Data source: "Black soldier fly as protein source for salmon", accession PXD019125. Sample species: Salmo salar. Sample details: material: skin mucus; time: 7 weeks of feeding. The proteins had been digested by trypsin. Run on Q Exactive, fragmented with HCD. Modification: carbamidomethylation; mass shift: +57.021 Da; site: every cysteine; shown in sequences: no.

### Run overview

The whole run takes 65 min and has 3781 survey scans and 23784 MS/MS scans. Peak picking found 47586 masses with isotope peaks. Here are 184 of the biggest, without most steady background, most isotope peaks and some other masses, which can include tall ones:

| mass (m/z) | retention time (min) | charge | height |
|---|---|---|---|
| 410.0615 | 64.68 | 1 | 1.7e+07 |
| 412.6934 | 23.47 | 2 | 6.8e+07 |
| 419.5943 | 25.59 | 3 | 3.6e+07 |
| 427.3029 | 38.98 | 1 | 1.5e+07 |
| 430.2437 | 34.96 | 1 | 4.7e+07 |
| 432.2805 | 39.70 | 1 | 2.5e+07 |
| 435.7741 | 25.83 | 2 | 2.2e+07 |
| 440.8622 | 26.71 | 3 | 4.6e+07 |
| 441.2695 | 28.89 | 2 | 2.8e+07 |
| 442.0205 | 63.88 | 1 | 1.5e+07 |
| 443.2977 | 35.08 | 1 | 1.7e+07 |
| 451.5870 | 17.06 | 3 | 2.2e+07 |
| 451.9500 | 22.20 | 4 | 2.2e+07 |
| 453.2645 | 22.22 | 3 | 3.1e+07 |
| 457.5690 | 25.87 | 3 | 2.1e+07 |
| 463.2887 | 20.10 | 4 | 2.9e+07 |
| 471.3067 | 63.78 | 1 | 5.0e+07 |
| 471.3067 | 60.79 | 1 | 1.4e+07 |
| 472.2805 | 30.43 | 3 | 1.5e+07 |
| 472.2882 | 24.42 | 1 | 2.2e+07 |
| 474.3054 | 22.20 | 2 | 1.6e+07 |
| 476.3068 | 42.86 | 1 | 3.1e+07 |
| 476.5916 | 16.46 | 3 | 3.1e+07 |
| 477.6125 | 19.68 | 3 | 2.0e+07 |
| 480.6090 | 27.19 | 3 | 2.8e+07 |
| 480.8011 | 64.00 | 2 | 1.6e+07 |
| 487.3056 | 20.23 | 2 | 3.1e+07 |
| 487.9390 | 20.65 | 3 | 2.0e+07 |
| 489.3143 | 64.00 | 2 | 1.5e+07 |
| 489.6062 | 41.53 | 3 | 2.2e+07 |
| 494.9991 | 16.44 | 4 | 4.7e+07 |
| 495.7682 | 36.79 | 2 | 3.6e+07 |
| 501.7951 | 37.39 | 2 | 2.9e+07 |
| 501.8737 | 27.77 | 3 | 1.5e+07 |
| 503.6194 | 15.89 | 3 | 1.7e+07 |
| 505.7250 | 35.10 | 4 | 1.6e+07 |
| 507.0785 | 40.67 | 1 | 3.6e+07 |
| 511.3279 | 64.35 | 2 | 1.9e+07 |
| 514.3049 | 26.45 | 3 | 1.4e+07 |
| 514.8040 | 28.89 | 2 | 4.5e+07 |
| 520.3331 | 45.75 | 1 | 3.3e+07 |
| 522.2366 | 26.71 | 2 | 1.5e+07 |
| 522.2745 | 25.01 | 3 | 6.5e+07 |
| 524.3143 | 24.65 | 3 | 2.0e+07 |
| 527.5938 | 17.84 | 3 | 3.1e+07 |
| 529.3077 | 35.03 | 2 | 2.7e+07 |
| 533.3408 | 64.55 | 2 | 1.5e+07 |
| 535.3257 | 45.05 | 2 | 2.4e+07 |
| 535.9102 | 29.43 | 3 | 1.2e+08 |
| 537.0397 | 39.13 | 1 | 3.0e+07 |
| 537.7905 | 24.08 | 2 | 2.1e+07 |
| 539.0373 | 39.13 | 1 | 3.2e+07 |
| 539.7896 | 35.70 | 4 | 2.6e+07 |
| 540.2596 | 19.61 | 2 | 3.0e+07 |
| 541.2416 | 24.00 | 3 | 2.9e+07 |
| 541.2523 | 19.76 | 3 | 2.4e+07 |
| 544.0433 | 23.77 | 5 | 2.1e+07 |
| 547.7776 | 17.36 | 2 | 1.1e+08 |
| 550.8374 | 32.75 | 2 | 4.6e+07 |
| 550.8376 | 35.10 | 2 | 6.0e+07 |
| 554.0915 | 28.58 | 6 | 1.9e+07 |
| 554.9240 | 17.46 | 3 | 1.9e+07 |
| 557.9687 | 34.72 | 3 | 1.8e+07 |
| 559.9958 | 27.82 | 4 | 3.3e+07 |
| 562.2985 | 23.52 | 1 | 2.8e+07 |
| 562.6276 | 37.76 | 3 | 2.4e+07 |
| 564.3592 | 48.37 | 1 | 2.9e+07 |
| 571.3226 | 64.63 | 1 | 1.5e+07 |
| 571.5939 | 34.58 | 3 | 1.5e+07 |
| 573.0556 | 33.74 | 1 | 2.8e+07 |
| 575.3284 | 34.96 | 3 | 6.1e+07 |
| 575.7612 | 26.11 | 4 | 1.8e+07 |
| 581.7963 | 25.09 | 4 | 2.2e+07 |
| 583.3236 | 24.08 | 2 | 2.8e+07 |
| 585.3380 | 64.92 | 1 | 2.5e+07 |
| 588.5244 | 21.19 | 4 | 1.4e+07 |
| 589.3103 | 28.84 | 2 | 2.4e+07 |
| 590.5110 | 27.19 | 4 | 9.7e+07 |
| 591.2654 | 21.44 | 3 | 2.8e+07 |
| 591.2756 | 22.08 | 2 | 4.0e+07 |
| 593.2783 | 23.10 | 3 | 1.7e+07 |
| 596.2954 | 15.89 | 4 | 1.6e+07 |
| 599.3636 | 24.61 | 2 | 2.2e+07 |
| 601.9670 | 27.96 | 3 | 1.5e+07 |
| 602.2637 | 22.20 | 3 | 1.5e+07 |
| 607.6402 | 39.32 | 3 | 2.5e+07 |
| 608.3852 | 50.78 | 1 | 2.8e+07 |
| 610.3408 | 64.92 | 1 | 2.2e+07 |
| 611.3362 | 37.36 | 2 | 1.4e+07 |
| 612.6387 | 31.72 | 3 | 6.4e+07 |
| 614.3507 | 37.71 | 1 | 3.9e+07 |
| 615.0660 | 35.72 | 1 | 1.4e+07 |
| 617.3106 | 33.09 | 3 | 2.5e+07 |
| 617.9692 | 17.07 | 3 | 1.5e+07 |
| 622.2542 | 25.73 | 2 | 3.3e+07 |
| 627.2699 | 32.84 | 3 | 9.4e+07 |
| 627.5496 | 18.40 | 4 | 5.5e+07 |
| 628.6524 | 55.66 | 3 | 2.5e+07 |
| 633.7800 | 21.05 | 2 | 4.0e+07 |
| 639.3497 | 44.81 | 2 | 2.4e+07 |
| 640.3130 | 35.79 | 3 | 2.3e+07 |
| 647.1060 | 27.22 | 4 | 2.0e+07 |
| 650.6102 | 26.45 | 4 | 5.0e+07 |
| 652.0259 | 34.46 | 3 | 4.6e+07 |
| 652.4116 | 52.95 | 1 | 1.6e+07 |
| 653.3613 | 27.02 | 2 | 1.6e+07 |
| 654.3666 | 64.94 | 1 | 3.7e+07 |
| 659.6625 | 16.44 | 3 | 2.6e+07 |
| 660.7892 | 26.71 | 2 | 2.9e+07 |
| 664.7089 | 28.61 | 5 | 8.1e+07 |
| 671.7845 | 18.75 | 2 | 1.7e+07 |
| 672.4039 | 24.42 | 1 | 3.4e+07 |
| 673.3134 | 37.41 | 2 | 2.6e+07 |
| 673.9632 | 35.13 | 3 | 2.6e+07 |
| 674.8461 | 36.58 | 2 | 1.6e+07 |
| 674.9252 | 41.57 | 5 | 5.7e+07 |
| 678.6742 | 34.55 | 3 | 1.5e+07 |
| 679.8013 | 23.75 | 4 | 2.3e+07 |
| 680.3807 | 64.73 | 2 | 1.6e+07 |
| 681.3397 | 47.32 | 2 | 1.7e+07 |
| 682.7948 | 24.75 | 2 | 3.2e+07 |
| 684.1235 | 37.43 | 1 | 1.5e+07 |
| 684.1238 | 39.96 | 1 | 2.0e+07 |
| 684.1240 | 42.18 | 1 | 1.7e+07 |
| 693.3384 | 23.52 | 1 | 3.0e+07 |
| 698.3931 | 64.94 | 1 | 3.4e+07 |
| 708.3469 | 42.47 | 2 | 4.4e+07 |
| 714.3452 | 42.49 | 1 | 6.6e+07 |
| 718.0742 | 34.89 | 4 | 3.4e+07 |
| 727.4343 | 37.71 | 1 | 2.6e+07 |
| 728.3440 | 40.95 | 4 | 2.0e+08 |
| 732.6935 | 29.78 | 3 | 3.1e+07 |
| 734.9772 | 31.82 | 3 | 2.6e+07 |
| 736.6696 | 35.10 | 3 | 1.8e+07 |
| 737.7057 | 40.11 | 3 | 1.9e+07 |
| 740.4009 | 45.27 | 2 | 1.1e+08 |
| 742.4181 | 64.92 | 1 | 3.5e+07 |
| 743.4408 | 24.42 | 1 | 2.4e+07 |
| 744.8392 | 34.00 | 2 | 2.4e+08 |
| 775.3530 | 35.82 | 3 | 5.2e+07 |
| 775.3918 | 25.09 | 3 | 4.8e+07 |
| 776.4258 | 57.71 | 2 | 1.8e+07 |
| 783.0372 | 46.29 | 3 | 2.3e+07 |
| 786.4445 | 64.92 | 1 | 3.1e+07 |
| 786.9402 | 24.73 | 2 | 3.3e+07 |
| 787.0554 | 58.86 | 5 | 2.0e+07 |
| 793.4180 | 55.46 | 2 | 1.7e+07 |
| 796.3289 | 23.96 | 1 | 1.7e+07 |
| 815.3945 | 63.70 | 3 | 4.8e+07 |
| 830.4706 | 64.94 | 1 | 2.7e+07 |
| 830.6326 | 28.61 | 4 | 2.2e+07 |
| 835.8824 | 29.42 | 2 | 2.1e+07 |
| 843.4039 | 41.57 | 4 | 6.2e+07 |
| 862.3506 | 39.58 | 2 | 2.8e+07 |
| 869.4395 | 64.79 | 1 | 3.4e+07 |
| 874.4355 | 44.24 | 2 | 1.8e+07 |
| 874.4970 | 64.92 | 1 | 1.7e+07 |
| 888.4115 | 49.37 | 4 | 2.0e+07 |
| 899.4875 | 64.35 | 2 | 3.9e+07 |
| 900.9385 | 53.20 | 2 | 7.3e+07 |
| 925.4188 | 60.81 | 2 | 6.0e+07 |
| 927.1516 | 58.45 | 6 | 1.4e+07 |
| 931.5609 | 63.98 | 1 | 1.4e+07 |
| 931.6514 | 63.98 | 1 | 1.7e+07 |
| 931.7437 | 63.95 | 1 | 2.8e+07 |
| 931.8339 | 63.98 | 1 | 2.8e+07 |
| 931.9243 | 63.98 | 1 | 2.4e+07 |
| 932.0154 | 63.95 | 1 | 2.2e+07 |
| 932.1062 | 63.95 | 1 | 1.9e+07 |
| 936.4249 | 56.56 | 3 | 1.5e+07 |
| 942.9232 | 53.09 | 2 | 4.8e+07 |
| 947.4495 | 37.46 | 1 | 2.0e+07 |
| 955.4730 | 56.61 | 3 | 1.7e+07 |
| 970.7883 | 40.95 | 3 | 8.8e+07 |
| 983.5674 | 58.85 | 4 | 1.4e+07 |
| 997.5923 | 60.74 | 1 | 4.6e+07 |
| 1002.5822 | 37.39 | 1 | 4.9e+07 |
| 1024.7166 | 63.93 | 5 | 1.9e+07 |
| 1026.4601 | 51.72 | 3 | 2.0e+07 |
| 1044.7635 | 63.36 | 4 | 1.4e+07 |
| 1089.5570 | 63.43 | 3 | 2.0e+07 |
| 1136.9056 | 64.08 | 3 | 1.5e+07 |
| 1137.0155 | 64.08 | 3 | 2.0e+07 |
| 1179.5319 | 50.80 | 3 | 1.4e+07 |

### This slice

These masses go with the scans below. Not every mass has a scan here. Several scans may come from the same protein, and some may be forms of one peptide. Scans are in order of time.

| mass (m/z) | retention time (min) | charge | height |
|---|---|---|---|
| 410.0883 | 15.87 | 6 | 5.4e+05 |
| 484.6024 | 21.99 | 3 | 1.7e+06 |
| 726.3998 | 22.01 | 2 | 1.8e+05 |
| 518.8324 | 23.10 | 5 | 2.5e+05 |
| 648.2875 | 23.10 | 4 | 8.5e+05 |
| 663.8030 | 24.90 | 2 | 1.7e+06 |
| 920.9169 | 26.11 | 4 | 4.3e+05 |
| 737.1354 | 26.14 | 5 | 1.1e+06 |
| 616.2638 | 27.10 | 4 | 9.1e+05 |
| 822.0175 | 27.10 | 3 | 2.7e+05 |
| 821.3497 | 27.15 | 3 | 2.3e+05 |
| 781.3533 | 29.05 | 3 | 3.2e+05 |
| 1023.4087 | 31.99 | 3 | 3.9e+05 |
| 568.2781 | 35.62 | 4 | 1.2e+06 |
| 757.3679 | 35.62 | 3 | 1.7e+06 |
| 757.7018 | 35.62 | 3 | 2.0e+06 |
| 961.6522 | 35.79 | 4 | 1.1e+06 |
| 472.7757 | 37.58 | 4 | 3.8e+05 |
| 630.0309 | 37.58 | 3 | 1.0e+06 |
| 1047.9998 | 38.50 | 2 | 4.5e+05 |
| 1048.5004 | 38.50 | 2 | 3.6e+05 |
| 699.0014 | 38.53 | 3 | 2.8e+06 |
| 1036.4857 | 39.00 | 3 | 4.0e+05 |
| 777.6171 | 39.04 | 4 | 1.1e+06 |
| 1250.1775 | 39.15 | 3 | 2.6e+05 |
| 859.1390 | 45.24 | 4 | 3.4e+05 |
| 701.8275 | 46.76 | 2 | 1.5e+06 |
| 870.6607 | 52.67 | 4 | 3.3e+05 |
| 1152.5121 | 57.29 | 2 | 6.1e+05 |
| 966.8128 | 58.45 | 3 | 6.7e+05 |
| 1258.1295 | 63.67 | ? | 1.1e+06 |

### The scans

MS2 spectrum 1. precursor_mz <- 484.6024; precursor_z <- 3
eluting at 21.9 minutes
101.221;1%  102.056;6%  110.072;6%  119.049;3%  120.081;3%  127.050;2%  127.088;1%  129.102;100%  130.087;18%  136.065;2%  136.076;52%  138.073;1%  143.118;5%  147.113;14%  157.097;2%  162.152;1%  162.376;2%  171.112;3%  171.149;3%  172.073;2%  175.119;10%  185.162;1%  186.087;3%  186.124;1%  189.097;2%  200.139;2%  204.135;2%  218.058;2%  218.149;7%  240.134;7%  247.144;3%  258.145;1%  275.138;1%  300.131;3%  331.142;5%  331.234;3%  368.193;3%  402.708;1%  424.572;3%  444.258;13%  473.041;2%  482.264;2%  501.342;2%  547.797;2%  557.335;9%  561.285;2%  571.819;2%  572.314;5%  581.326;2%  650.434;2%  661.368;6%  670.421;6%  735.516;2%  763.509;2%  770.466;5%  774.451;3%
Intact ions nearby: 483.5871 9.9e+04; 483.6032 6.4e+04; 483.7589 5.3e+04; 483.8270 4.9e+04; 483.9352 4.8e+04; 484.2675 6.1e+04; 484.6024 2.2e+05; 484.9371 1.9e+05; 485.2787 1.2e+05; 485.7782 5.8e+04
Match: YKEEKLCGLLAK
Conf.: 99%
Other contenders: none close
Assigned peaks: 102.056: imm(E), 129.102: y1-H2O, 130.087: y1-NH3, 136.076: imm(Y), 138.073: b2-NH3++, 147.113: y1, 200.139: y2-H2O, 218.149: y2, 275.138: b2-NH3, 331.142: int LCG, 331.234: y3, 501.342: y5, 561.285: b9++, 571.819: y10-H2O++, 661.368: y6, 774.451: y7
Likely also present: GGGQIIPTAR, charge 2, m/z 485.28; its peaks: 172.073: b3, 175.119: y1, 300.131: b4, 444.258: y4, 557.335: y5, 670.421: y6

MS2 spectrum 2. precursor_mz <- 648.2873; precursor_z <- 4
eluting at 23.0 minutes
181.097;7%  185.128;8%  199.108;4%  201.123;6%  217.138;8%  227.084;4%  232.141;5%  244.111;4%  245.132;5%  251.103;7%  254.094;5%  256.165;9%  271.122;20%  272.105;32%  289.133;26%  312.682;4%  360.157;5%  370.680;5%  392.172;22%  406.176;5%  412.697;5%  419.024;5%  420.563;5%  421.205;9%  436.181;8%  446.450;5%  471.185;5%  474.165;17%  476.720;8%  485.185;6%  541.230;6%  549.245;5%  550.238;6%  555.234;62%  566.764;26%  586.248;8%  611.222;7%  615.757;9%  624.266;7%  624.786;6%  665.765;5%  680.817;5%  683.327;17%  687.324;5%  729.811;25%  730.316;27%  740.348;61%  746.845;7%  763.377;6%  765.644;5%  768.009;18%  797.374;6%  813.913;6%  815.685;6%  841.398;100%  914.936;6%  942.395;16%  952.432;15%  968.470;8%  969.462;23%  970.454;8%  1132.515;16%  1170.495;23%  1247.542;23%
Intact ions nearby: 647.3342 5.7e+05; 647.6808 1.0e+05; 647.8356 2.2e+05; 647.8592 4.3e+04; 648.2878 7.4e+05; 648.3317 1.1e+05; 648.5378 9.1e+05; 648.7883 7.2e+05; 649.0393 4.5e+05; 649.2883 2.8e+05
Match: KCPTCDHSLMLDYQTGKYCGR
Conf.: 99%
Other contenders: none close
Assigned peaks: 181.097: int PT-H2O, 199.108: int PT, 201.123: int SL, 217.138: int LM-CO, 232.141: y2, 245.132: int LM, 271.122: b2-H2O, 272.105: b2-NH3, 289.133: b2, 360.157: int MLD, 370.680: y6++, 392.172: y3, 412.697: y7-NH3++, 421.205: y7++, 474.165: int PTCD, 476.720: y8-NH3++, 485.185: b8-NH3++, 541.230: b13+++, 550.238: b9++, 555.234: y4, 566.764: y9++, 611.222: int PTCDH, 615.757: b10++, 624.266: y10++, 680.817: y11++, 683.327: y5, 729.811: b12++, 730.316: b12++ isotope, 740.348: y6, 768.009: y19+++, 841.398: y7, 914.936: y15++, 952.432: y8-NH3, 969.462: y8, 1132.515: y9, 1247.542: y10

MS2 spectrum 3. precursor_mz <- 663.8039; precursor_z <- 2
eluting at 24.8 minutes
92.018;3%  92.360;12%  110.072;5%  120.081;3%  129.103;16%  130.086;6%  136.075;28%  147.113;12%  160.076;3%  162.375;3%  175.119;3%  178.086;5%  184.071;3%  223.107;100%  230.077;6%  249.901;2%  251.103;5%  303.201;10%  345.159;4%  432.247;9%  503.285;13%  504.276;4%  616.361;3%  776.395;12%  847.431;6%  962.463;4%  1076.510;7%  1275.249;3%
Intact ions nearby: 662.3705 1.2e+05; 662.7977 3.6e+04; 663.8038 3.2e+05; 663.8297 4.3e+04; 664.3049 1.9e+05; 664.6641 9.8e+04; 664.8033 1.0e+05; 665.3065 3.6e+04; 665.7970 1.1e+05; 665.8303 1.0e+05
Match: SYNDACLAEGVK
Conf.: 99%
Other contenders: none close
Assigned peaks: 129.103: y1-H2O, 130.086: y1-NH3, 136.075: imm(Y), 147.113: y1, 223.107: a2, 230.077: int ND, 251.103: b2, 303.201: y3, 345.159: int ACL, 432.247: y4, 503.285: y5, 616.361: y6, 776.395: y7, 847.431: y8, 962.463: y9, 1076.510: y10

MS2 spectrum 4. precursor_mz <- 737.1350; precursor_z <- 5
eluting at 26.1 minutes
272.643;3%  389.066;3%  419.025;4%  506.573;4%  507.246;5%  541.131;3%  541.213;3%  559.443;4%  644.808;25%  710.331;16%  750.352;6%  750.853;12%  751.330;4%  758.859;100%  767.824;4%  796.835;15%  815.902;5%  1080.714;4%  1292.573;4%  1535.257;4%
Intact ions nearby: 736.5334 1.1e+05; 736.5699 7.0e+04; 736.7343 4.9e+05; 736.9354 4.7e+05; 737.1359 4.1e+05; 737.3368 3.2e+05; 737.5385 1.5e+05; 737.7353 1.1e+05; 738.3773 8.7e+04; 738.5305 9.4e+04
Match: FACGPNEKCQVQDGVQACIPMSTGTCHVSGARR with an M+3 precursor
Conf.: 55%
Other contenders: none close
Assigned peaks: 644.808: y12++, 710.331: y13++, 750.352: y14-NH3++, 750.853: y14-NH3++ isotope, 758.859: y14++, 767.824: b13++

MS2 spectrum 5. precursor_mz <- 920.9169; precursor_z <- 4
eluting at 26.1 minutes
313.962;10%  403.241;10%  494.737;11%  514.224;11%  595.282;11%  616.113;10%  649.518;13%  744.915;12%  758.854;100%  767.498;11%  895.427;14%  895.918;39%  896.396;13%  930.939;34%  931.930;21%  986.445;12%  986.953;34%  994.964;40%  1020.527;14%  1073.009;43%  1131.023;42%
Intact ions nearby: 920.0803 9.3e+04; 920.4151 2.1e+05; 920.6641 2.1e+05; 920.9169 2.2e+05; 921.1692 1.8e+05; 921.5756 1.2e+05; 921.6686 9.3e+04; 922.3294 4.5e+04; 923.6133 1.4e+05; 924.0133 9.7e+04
Match: FACGPNEKCQVQDGVQACIPMSTGTCHVSGARR with an M+2 precursor
Conf.: 55%
Other contenders: none close
Assigned peaks: 758.854: y14++, 895.427: y16++, 930.939: y17++, 986.445: y18-NH3++, 986.953: y18-NH3++ isotope, 994.964: y18++, 1073.009: y20++

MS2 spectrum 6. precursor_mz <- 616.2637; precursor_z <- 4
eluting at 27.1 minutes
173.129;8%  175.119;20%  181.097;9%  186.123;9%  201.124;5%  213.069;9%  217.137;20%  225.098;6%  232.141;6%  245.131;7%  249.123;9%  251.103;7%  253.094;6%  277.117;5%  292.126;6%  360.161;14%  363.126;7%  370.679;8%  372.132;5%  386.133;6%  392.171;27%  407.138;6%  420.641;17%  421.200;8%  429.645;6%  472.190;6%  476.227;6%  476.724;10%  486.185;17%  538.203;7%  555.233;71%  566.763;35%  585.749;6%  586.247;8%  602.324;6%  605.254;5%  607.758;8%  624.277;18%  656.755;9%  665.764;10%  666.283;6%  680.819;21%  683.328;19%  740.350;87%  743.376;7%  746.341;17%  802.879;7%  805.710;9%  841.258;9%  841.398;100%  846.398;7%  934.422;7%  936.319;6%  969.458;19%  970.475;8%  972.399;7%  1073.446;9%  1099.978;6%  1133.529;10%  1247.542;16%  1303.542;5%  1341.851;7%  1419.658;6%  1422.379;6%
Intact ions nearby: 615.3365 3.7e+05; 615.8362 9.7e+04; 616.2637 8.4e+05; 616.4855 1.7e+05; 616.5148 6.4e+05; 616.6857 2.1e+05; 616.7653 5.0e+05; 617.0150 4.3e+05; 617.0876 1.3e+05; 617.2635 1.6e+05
Relative to scan 2, the neutral mass is about 128.09 Da lighter. Shared peaks include that scan's y6++, y7, y7++, y8, y9++, y10, y10++ and y11++. Moved by the same mass, divided by the ion's charge: scan 2's b9++ to 486.185 (b8++ here), b12++ to 665.764 (b11++ here).
Match: CPTCDHSLMLDYQTGKYCGR
Conf.: 99%
Other contenders: none close
Assigned peaks: 173.129: int SL-CO, 175.119: y1, 186.123: int GK, 201.124: int SL, 217.137: int LM-CO, 225.098: int HS, 232.141: y2, 245.131: int LM, 253.094: int DH, 292.126: int YQ, 360.161: int MLD, 370.679: y6++, 386.133: b6++, 392.171: y3, 420.641: b7-H2O++, 421.200: y7++, 429.645: b7++, 476.227: y8-H2O++, 476.724: y8-NH3++, 486.185: b8++, 538.203: y4-NH3, 555.233: y4, 566.763: y9++, 624.277: y10++, 656.755: b11-H2O++, 665.764: b11++, 680.819: y11++, 683.328: y5, 740.350: y6, 746.341: y12++, 802.879: y13++, 841.398: y7, 846.398: y14++, 969.458: y8, 1247.542: y10

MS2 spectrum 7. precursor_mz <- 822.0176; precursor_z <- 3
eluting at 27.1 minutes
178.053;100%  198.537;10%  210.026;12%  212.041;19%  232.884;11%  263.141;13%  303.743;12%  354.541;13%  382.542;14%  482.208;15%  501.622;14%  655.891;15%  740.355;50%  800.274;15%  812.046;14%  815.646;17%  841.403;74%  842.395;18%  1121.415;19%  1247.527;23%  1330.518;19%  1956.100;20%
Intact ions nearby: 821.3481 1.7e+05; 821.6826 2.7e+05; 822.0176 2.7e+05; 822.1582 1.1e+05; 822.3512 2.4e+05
Match: CPTCDHSLMLDYQTGKYCGR with an M+2 precursor
Conf.: 60%
Other contenders: none close
Assigned peaks: 740.355: y6, 841.403: y7, 1247.527: y10, 1330.518: b11

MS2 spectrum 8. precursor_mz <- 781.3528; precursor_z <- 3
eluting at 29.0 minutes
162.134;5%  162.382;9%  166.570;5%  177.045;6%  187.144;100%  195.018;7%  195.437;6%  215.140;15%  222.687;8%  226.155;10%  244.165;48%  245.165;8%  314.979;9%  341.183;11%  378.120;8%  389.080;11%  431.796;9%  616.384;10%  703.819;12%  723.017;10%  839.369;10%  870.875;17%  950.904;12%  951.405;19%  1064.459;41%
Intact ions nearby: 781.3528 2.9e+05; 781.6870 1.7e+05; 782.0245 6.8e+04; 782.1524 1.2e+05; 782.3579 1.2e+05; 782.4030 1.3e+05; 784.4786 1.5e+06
Match: TLGGLCGNYNGDRNDEFTNPK
Conf.: 90%
Other contenders: none close
Assigned peaks: 187.144: a2, 215.140: b2, 226.155: y2-H2O, 244.165: y2, 341.183: y3-NH3, 703.819: y12++, 870.875: y15++, 950.904: y16++, 951.405: y16++ isotope, 1064.459: y19++

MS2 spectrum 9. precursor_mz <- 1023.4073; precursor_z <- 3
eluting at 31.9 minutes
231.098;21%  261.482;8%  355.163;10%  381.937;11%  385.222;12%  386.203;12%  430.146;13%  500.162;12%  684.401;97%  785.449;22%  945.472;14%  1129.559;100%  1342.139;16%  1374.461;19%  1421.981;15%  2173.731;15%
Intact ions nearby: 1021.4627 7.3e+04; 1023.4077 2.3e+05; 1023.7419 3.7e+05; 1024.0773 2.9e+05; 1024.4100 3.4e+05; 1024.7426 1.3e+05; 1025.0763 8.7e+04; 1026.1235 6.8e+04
Match: TEDGDLFCHDDCQGECPSCTPALQQK
Conf.: 60%
Other contenders: none close
Assigned peaks: 231.098: b2, 386.203: y3-NH3, 500.162: b5-H2O, 684.401: y6, 785.449: y7, 945.472: y8, 1129.559: y10

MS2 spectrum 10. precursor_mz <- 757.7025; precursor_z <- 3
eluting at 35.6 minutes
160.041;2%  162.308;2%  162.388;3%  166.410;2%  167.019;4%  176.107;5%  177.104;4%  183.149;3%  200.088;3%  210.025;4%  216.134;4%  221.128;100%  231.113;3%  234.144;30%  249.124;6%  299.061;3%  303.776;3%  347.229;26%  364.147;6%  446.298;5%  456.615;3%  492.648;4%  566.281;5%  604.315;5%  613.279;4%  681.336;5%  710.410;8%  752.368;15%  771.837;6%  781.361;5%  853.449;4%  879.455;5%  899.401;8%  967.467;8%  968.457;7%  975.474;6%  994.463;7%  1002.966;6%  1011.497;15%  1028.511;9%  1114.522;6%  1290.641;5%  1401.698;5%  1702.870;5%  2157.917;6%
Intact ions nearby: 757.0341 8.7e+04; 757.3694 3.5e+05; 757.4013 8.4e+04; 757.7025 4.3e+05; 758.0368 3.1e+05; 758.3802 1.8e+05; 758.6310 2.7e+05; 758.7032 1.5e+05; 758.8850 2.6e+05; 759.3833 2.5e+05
Match: TFDGKRFDFQGTCTYVLSK with an M+1 precursor
Conf.: 99%
Other contenders: none close
Assigned peaks: 216.134: y2-H2O, 221.128: a2, 231.113: b2-H2O, 234.144: y2, 249.124: b2, 347.229: y3, 364.147: b3, 446.298: y4, 613.279: b10-NH3++, 710.410: y6, 771.837: b13-H2O++, 967.467: b8, 1002.966: y17-NH3++, 1011.497: y17++, 1028.511: y9, 1114.522: b9

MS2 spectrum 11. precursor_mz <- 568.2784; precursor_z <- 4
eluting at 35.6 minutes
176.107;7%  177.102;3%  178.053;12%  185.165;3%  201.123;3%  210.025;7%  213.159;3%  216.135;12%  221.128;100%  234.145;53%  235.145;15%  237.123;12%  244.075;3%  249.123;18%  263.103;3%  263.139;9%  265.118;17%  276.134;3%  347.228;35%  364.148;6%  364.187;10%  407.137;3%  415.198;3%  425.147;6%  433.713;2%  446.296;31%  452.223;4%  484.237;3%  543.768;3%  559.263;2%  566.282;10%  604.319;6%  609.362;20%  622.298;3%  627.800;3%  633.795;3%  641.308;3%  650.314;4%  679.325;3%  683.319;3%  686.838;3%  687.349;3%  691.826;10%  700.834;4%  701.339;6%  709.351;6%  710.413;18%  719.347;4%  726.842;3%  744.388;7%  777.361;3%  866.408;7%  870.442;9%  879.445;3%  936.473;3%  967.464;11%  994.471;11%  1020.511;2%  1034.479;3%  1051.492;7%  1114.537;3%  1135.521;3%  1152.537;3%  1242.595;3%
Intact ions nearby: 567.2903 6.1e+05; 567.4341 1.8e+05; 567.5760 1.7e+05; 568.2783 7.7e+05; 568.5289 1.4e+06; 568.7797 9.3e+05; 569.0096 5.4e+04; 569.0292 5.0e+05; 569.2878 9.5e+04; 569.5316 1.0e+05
Match: TFDGKRFDFQGTCTYVLSK
Conf.: 99%
Other contenders: none close
Assigned peaks: 185.165: int VL-CO, 201.123: int LS, 213.159: int VL, 216.135: y2-H2O, 221.128: a2, 234.145: y2, 235.145: int YV-CO, 237.123: int TY-CO, 249.123: b2, 263.103: int FD, 263.139: int YV, 265.118: int TY, 276.134: int FQ, 347.228: y3, 364.148: b3, 364.187: int TYV, 407.137: int CTY-H2O, 425.147: int CTY, 446.296: y4, 484.237: b8++, 609.362: y5, 641.308: b11-H2O++, 650.314: b11++, 687.349: b6-H2O, 691.826: b12-H2O++, 700.834: b12++, 710.413: y6, 870.442: y7, 967.464: b8, 1114.537: b9, 1242.595: b10

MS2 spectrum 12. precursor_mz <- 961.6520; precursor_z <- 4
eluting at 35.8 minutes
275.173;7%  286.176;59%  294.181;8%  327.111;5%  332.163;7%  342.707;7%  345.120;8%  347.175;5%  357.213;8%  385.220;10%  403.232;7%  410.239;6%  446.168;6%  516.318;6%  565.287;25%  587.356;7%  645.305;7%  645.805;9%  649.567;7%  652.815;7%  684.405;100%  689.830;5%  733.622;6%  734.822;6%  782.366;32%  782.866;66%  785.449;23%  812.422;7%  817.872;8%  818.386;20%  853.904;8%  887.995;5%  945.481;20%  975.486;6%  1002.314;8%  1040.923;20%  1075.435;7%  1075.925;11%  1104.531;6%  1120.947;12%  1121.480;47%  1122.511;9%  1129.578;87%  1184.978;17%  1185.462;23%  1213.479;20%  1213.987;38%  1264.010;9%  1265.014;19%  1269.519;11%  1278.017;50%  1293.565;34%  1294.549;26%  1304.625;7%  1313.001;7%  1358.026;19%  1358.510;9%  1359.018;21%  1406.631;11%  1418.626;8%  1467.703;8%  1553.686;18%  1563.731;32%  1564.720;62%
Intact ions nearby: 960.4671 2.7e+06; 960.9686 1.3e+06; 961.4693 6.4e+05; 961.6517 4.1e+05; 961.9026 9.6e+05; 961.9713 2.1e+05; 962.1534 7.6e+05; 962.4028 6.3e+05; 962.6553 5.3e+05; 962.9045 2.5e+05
Match: FAQSWRTEDGDLFCHDDCQGECPSCTPALQQK
Conf.: 99%
Other contenders: none close
Assigned peaks: 275.173: y2, 294.181: y5++, 342.707: y6++, 347.175: b3, 385.220: y3-H2O, 403.232: y3, 410.239: int PALQ, 516.318: y4, 565.287: y10++, 587.356: y5, 645.305: y11++, 645.805: y11++ isotope, 684.405: y6, 785.449: y7, 945.481: y8, 1040.923: b17++, 1075.435: y27+++, 1120.947: b18++, 1121.480: b9, 1129.578: y10, 1184.978: b19++, 1213.479: b20++, 1213.987: b20++ isotope, 1278.017: b21++, 1293.565: b11, 1358.026: b22++, 1406.631: b12, 1418.626: y12, 1553.686: b13

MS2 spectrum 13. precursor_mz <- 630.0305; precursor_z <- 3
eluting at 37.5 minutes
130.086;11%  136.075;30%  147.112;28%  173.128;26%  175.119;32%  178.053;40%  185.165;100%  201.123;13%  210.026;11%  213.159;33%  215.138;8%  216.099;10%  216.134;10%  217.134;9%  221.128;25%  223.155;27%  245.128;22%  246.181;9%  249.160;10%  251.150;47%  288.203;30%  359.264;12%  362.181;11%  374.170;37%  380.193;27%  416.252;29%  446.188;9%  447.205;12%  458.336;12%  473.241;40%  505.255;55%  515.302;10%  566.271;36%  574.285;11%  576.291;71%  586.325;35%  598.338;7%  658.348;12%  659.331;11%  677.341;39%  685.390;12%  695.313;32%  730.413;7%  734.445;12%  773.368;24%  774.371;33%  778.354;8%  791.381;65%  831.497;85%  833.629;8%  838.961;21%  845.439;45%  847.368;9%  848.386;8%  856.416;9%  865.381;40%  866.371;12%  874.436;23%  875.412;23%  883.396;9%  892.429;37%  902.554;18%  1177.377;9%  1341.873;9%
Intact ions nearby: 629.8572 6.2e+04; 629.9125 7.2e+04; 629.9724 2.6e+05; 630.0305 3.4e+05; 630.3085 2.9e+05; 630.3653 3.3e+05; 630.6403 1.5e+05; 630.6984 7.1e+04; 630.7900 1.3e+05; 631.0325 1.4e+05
Match: LVSKDDKSLAPFEVLVK
Conf.: 99%
Other contenders: none close
Assigned peaks: 130.086: y1-NH3, 147.112: y1, 185.165: a2, 213.159: b2, 246.181: y2, 359.264: y3, 374.170: int PFE, 416.252: y7++, 446.188: int SKDD, 458.336: y4, 473.241: int PFEV, 586.325: int PFEVL, 658.348: b6, 685.390: int PFEVLV, 734.445: y6, 831.497: y7

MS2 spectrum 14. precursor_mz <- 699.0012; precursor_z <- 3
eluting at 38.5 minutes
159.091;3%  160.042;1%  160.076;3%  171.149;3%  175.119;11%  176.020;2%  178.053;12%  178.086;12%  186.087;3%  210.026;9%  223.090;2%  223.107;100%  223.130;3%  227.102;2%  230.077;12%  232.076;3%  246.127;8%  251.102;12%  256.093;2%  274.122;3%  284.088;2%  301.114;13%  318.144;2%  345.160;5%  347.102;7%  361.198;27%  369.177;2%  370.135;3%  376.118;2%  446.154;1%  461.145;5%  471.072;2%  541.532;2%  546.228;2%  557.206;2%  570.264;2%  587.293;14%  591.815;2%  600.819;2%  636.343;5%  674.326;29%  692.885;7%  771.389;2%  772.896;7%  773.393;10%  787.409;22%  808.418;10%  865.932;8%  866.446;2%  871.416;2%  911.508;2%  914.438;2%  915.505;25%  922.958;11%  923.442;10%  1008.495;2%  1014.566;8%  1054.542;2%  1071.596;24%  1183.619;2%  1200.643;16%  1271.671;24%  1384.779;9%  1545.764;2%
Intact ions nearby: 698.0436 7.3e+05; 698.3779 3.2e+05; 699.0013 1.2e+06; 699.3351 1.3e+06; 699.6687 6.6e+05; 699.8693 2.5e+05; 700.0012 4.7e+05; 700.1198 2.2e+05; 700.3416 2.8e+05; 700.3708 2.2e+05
Against scan 3, this peptide measures about 768.39 Da heavier. The peaks in common include that scan's b2. Shifted by that mass: that scan's y1 to 915.505 (y7 here), y3 to 1071.596 (y9 here), y4 to 1200.643 (y10 here), y5 to 1271.671 (y11 here).
Match: SYNDACLAEGVKISPEWR
Conf.: 99%
Other contenders: none close
Assigned peaks: 159.091: imm(W), 175.119: y1, 223.107: a2, 227.102: int PE, 230.077: int ND, 232.076: int AC, 246.127: int CL-CO, 251.102: b2, 274.122: int CL, 301.114: int NDA, 345.160: int ACL, 347.102: int DAC, 361.198: y2, 461.145: int NDAC, 570.264: y4-NH3, 587.293: y4, 591.815: y10-H2O++, 600.819: y10++, 636.343: y11++, 674.326: y5, 692.885: y12++, 772.896: y13++, 773.393: y13++ isotope, 787.409: y6, 808.418: y14++, 865.932: y15++, 914.438: y16-NH3++, 915.505: y7, 922.958: y16++, 1014.566: y8, 1071.596: y9, 1183.619: y10-NH3, 1200.643: y10, 1271.671: y11

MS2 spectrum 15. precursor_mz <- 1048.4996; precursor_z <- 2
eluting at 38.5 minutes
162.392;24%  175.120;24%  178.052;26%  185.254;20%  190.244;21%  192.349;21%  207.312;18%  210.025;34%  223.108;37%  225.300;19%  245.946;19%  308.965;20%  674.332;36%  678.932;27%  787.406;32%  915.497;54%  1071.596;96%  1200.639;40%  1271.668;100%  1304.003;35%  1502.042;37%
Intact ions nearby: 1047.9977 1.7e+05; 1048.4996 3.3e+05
Match: SYNDACLAEGVKISPEWR with an M+1 precursor
Conf.: 90%
Other contenders: none close
Assigned peaks: 175.120: y1, 223.108: a2, 674.332: y5, 787.406: y6, 915.497: y7, 1071.596: y9, 1200.639: y10, 1271.668: y11

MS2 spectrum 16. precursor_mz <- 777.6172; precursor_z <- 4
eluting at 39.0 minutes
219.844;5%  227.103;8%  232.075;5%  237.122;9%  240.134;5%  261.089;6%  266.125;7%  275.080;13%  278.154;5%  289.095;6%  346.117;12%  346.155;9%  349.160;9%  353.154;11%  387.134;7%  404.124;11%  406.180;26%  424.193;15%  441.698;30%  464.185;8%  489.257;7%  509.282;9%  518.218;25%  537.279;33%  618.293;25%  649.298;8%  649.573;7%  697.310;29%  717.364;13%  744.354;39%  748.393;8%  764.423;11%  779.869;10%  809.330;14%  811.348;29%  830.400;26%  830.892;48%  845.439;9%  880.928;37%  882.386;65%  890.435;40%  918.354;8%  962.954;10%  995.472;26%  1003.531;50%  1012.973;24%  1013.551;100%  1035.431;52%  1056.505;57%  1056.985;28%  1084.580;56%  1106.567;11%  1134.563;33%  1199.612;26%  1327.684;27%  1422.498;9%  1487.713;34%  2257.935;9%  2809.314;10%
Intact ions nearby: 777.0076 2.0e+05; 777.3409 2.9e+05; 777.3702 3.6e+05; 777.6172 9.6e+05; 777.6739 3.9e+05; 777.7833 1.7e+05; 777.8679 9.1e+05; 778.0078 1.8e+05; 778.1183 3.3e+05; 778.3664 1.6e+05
Match: GHASALCNALSTYTTACQDAPAKVEQWR with an M+1 precursor
Conf.: 99%
Other contenders: none close
Assigned peaks: 232.075: int AC, 240.134: int APA, 266.125: b3, 275.080: int CN, 289.095: int CQ, 346.117: int CNA, 349.160: b7++, 353.154: b4, 404.124: int CQD, 406.180: b8++, 424.193: b5, 441.698: b9++, 489.257: y3, 509.282: a6, 537.279: b6, 618.293: y4, 697.310: b7, 717.364: y5, 744.354: y12++, 779.869: y13++, 811.348: b8, 830.400: y14++, 880.928: y15++, 882.386: b9, 995.472: b10, 1012.973: y17++, 1013.551: y8, 1056.505: y18++, 1084.580: y9, 1199.612: y10, 1327.684: y11, 1487.713: y12

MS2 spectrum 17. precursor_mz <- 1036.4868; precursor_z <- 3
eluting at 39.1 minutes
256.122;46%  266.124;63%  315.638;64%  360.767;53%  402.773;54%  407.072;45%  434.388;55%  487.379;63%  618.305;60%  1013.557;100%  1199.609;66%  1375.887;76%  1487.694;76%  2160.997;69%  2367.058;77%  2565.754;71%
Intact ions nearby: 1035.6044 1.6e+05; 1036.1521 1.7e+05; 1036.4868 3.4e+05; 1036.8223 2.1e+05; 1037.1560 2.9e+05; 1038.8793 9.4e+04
Match: GHASALCNALSTYTTACQDAPAKVEQWR with an M+1 precursor
Conf.: 60%
Other contenders: none close
Assigned peaks: 266.124: b3, 618.305: y4, 1013.557: y8, 1199.609: y10, 1487.694: y12

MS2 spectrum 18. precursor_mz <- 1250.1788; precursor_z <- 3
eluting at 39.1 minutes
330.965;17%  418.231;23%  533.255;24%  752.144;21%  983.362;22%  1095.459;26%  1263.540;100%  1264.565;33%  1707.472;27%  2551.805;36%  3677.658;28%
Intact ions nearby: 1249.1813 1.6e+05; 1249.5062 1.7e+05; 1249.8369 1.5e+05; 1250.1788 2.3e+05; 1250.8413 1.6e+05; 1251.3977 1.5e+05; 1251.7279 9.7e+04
Match: TITGCSLECPSNSYYEACGTACPASCSDLDAEAK with an M+3 precursor
Conf.: 60%
Other contenders: none close
Assigned peaks: 418.231: y4, 533.255: y5, 1095.459: y10, 1263.540: y12

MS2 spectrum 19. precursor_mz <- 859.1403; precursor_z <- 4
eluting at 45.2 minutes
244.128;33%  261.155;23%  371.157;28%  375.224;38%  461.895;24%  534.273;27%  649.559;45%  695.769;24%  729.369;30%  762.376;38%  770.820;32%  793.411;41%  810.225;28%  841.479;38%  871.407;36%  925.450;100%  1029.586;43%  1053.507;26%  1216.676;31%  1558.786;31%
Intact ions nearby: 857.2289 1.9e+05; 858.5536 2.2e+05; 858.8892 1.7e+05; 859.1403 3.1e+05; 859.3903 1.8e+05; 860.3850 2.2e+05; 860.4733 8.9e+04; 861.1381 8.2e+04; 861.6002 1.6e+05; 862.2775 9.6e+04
Match: KDGPFASCHKVLDPGMFMDNCVYDICINK with an M+2 precursor
Conf.: 60%
Other contenders: none close
Assigned peaks: 244.128: b2, 261.155: y2, 534.273: y4, 762.376: y6, 925.450: y7

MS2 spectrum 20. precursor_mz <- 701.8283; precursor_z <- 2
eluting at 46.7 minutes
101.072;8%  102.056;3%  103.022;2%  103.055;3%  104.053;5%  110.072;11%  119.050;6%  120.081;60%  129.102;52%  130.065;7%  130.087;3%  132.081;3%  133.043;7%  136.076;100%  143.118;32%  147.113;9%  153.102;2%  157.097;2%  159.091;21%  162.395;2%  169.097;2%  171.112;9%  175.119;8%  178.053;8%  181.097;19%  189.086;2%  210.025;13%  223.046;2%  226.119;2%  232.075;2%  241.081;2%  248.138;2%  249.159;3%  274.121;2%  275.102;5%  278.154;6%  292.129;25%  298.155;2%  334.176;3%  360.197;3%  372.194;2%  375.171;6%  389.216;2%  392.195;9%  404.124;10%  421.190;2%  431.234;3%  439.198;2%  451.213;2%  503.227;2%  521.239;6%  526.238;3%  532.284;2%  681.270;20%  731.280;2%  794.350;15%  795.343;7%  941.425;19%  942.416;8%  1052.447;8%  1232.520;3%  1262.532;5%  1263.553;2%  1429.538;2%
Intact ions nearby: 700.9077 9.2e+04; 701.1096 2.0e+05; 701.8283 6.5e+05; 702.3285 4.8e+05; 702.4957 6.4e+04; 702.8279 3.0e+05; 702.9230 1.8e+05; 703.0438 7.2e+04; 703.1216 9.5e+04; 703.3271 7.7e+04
Match: GIYQFLCENMK
Conf.: 99%
Other contenders: none close
Assigned peaks: 101.072: imm(Q), 102.056: imm(E), 104.053: imm(M), 120.081: imm(F), 129.102: y1-H2O, 130.087: y1-NH3, 133.043: imm(C(cam)), 136.076: imm(Y), 143.118: a2, 147.113: y1, 153.102: b2-H2O, 171.112: b2, 274.121: int LC, 278.154: y2, 292.129: int YQ, 334.176: b3, 375.171: y3-NH3, 389.216: int QFL, 392.195: y3, 404.124: int CEN, 421.190: int FLC, 439.198: int YQF, 503.227: y4-H2O, 521.239: y4, 526.238: y8-H2O++, 681.270: y5, 794.350: y6, 941.425: y7, 1052.447: y8-NH3

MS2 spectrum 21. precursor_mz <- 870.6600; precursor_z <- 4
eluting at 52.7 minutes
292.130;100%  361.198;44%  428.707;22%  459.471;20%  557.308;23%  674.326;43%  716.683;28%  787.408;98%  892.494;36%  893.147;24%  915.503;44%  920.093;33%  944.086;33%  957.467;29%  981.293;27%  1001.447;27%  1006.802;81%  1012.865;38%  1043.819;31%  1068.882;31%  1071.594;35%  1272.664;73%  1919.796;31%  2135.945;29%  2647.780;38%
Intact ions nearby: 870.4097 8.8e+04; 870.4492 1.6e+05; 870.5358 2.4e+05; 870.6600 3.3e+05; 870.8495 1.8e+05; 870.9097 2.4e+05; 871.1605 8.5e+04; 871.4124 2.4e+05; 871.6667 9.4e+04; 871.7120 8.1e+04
Match: GIYQFLCENMKSYNDACLAEGVKISPEWR with an M+1 precursor
Conf.: 50%
Other contenders: none close
Assigned peaks: 361.198: y2, 674.326: y5, 787.408: y6, 915.503: y7, 1071.594: y9

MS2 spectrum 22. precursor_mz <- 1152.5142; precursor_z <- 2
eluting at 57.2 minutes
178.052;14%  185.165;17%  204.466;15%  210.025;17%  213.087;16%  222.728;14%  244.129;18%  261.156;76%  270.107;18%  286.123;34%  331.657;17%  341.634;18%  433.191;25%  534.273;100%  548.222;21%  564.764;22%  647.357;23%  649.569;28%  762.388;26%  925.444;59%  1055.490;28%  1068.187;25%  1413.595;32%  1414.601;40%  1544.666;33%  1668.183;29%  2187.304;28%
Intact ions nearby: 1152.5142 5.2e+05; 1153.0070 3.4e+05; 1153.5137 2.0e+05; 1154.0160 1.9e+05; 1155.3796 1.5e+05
Match: VLDPGMFMDNCVYDICINK
Conf.: 90%
Other contenders: none close
Assigned peaks: 185.165: a2, 213.087: int DP, 244.129: y2-NH3, 261.156: y2, 270.107: int DPG, 286.123: int PGM, 433.191: int PGMF, 534.273: y4, 647.357: y5, 762.388: y6, 925.444: y7, 1413.595: y11, 1414.601: y11 isotope, 1544.666: y12

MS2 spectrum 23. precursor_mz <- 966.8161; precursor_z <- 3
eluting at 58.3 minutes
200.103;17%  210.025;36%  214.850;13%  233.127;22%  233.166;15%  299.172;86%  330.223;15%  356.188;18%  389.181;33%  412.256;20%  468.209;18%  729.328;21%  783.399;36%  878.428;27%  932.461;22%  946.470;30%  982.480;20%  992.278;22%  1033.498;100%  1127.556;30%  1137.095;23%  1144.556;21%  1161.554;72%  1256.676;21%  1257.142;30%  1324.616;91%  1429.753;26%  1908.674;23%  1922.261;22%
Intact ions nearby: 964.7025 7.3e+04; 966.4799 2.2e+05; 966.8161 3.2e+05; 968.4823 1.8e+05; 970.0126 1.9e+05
Match: QAVIVTMDPYQVNLYQSYTTFTGTR with an M+2 precursor
Conf.: 90%
Other contenders: none close
Assigned peaks: 200.103: b2, 299.172: b3, 389.181: int PYQ, 412.256: b4, 783.399: y7, 946.470: y8, 1033.498: y9, 1161.554: y10, 1324.616: y11

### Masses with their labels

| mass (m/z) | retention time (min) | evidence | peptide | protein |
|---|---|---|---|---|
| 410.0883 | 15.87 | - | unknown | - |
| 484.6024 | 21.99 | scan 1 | YKEEKLCGLLAK | LOW QUALITY PROTEIN: IgGFc-binding protein (A0ABM3ECM6) |
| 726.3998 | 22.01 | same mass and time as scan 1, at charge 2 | YKEEKLCGLLAK | LOW QUALITY PROTEIN: IgGFc-binding protein (A0ABM3ECM6) |
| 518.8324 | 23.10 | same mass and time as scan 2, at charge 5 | KCPTCDHSLMLDYQTGKYCGR | LOW QUALITY PROTEIN: IgGFc-binding protein (A0ABM3ECM6) |
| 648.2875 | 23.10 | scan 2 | KCPTCDHSLMLDYQTGKYCGR | LOW QUALITY PROTEIN: IgGFc-binding protein (A0ABM3ECM6) |
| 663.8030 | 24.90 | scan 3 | SYNDACLAEGVK | LOW QUALITY PROTEIN: IgGFc-binding protein (A0ABM3ECM6) |
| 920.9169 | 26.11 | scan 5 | FACGPNEKCQVQDGVQACIPMSTGTCHVSGARR with an M+2 precursor (uncertain) | LOW QUALITY PROTEIN: IgGFc-binding protein (A0ABM3ECM6), if the peptide is right |
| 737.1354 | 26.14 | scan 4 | FACGPNEKCQVQDGVQACIPMSTGTCHVSGARR with an M+3 precursor (uncertain) | LOW QUALITY PROTEIN: IgGFc-binding protein (A0ABM3ECM6), if the peptide is right |
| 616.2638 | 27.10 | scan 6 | CPTCDHSLMLDYQTGKYCGR | LOW QUALITY PROTEIN: IgGFc-binding protein (A0ABM3ECM6) |
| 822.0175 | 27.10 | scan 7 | CPTCDHSLMLDYQTGKYCGR with an M+2 precursor (uncertain) | LOW QUALITY PROTEIN: IgGFc-binding protein (A0ABM3ECM6), if the peptide is right |
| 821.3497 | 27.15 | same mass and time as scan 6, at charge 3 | CPTCDHSLMLDYQTGKYCGR | LOW QUALITY PROTEIN: IgGFc-binding protein (A0ABM3ECM6) |
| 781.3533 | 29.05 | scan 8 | TLGGLCGNYNGDRNDEFTNPK | LOW QUALITY PROTEIN: IgGFc-binding protein (A0ABM3ECM6) |
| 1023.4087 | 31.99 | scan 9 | TEDGDLFCHDDCQGECPSCTPALQQK (uncertain) | LOW QUALITY PROTEIN: IgGFc-binding protein (A0ABM3ECM6), if the peptide is right |
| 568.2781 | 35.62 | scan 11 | TFDGKRFDFQGTCTYVLSK | LOW QUALITY PROTEIN: IgGFc-binding protein (A0ABM3ECM6) |
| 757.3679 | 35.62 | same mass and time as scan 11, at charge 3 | TFDGKRFDFQGTCTYVLSK | LOW QUALITY PROTEIN: IgGFc-binding protein (A0ABM3ECM6) |
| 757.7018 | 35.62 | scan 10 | TFDGKRFDFQGTCTYVLSK with an M+1 precursor | LOW QUALITY PROTEIN: IgGFc-binding protein (A0ABM3ECM6) |
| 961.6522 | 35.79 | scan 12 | FAQSWRTEDGDLFCHDDCQGECPSCTPALQQK | LOW QUALITY PROTEIN: IgGFc-binding protein (A0ABM3ECM6) |
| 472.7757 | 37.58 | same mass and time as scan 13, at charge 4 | LVSKDDKSLAPFEVLVK | LOW QUALITY PROTEIN: IgGFc-binding protein (A0ABM3ECM6) |
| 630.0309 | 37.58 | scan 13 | LVSKDDKSLAPFEVLVK | LOW QUALITY PROTEIN: IgGFc-binding protein (A0ABM3ECM6) |
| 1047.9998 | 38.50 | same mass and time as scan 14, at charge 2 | SYNDACLAEGVKISPEWR | LOW QUALITY PROTEIN: IgGFc-binding protein (A0ABM3ECM6) |
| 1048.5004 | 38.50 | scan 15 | SYNDACLAEGVKISPEWR with an M+1 precursor | LOW QUALITY PROTEIN: IgGFc-binding protein (A0ABM3ECM6) |
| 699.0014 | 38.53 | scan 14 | SYNDACLAEGVKISPEWR | LOW QUALITY PROTEIN: IgGFc-binding protein (A0ABM3ECM6) |
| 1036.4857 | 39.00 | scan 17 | GHASALCNALSTYTTACQDAPAKVEQWR with an M+1 precursor (uncertain) | LOW QUALITY PROTEIN: IgGFc-binding protein (A0ABM3ECM6), if the peptide is right |
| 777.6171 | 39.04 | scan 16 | GHASALCNALSTYTTACQDAPAKVEQWR with an M+1 precursor | LOW QUALITY PROTEIN: IgGFc-binding protein (A0ABM3ECM6) |
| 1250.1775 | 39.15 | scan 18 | TITGCSLECPSNSYYEACGTACPASCSDLDAEAK with an M+3 precursor (uncertain) | LOW QUALITY PROTEIN: IgGFc-binding protein (A0ABM3ECM6), if the peptide is right |
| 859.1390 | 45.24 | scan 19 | KDGPFASCHKVLDPGMFMDNCVYDICINK with an M+2 precursor (uncertain) | LOW QUALITY PROTEIN: IgGFc-binding protein (A0ABM3ECM6), if the peptide is right |
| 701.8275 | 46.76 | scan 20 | GIYQFLCENMK | LOW QUALITY PROTEIN: IgGFc-binding protein (A0ABM3ECM6) |
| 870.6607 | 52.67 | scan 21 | GIYQFLCENMKSYNDACLAEGVKISPEWR with an M+1 precursor (uncertain) | LOW QUALITY PROTEIN: IgGFc-binding protein (A0ABM3ECM6), if the peptide is right |
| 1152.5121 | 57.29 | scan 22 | VLDPGMFMDNCVYDICINK | LOW QUALITY PROTEIN: IgGFc-binding protein (A0ABM3ECM6) |
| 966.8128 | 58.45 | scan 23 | QAVIVTMDPYQVNLYQSYTTFTGTR with an M+2 precursor | a variant or close relative of LOW QUALITY PROTEIN: IgGFc-binding protein (A0ABM3ECM6) |
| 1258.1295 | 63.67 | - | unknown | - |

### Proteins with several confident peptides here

- Scans 1, 2, 3, 6, 8, 10, 11, 12, 13, 14, 15, 16, 20, 22 and 23: 13 peptides of LOW QUALITY PROTEIN: IgGFc-binding protein (LOC106595311, A0ABM3ECM6) or of its close relatives. Scans 4, 5, 7, 9, 17, 18, 19 and 21 may belong here too.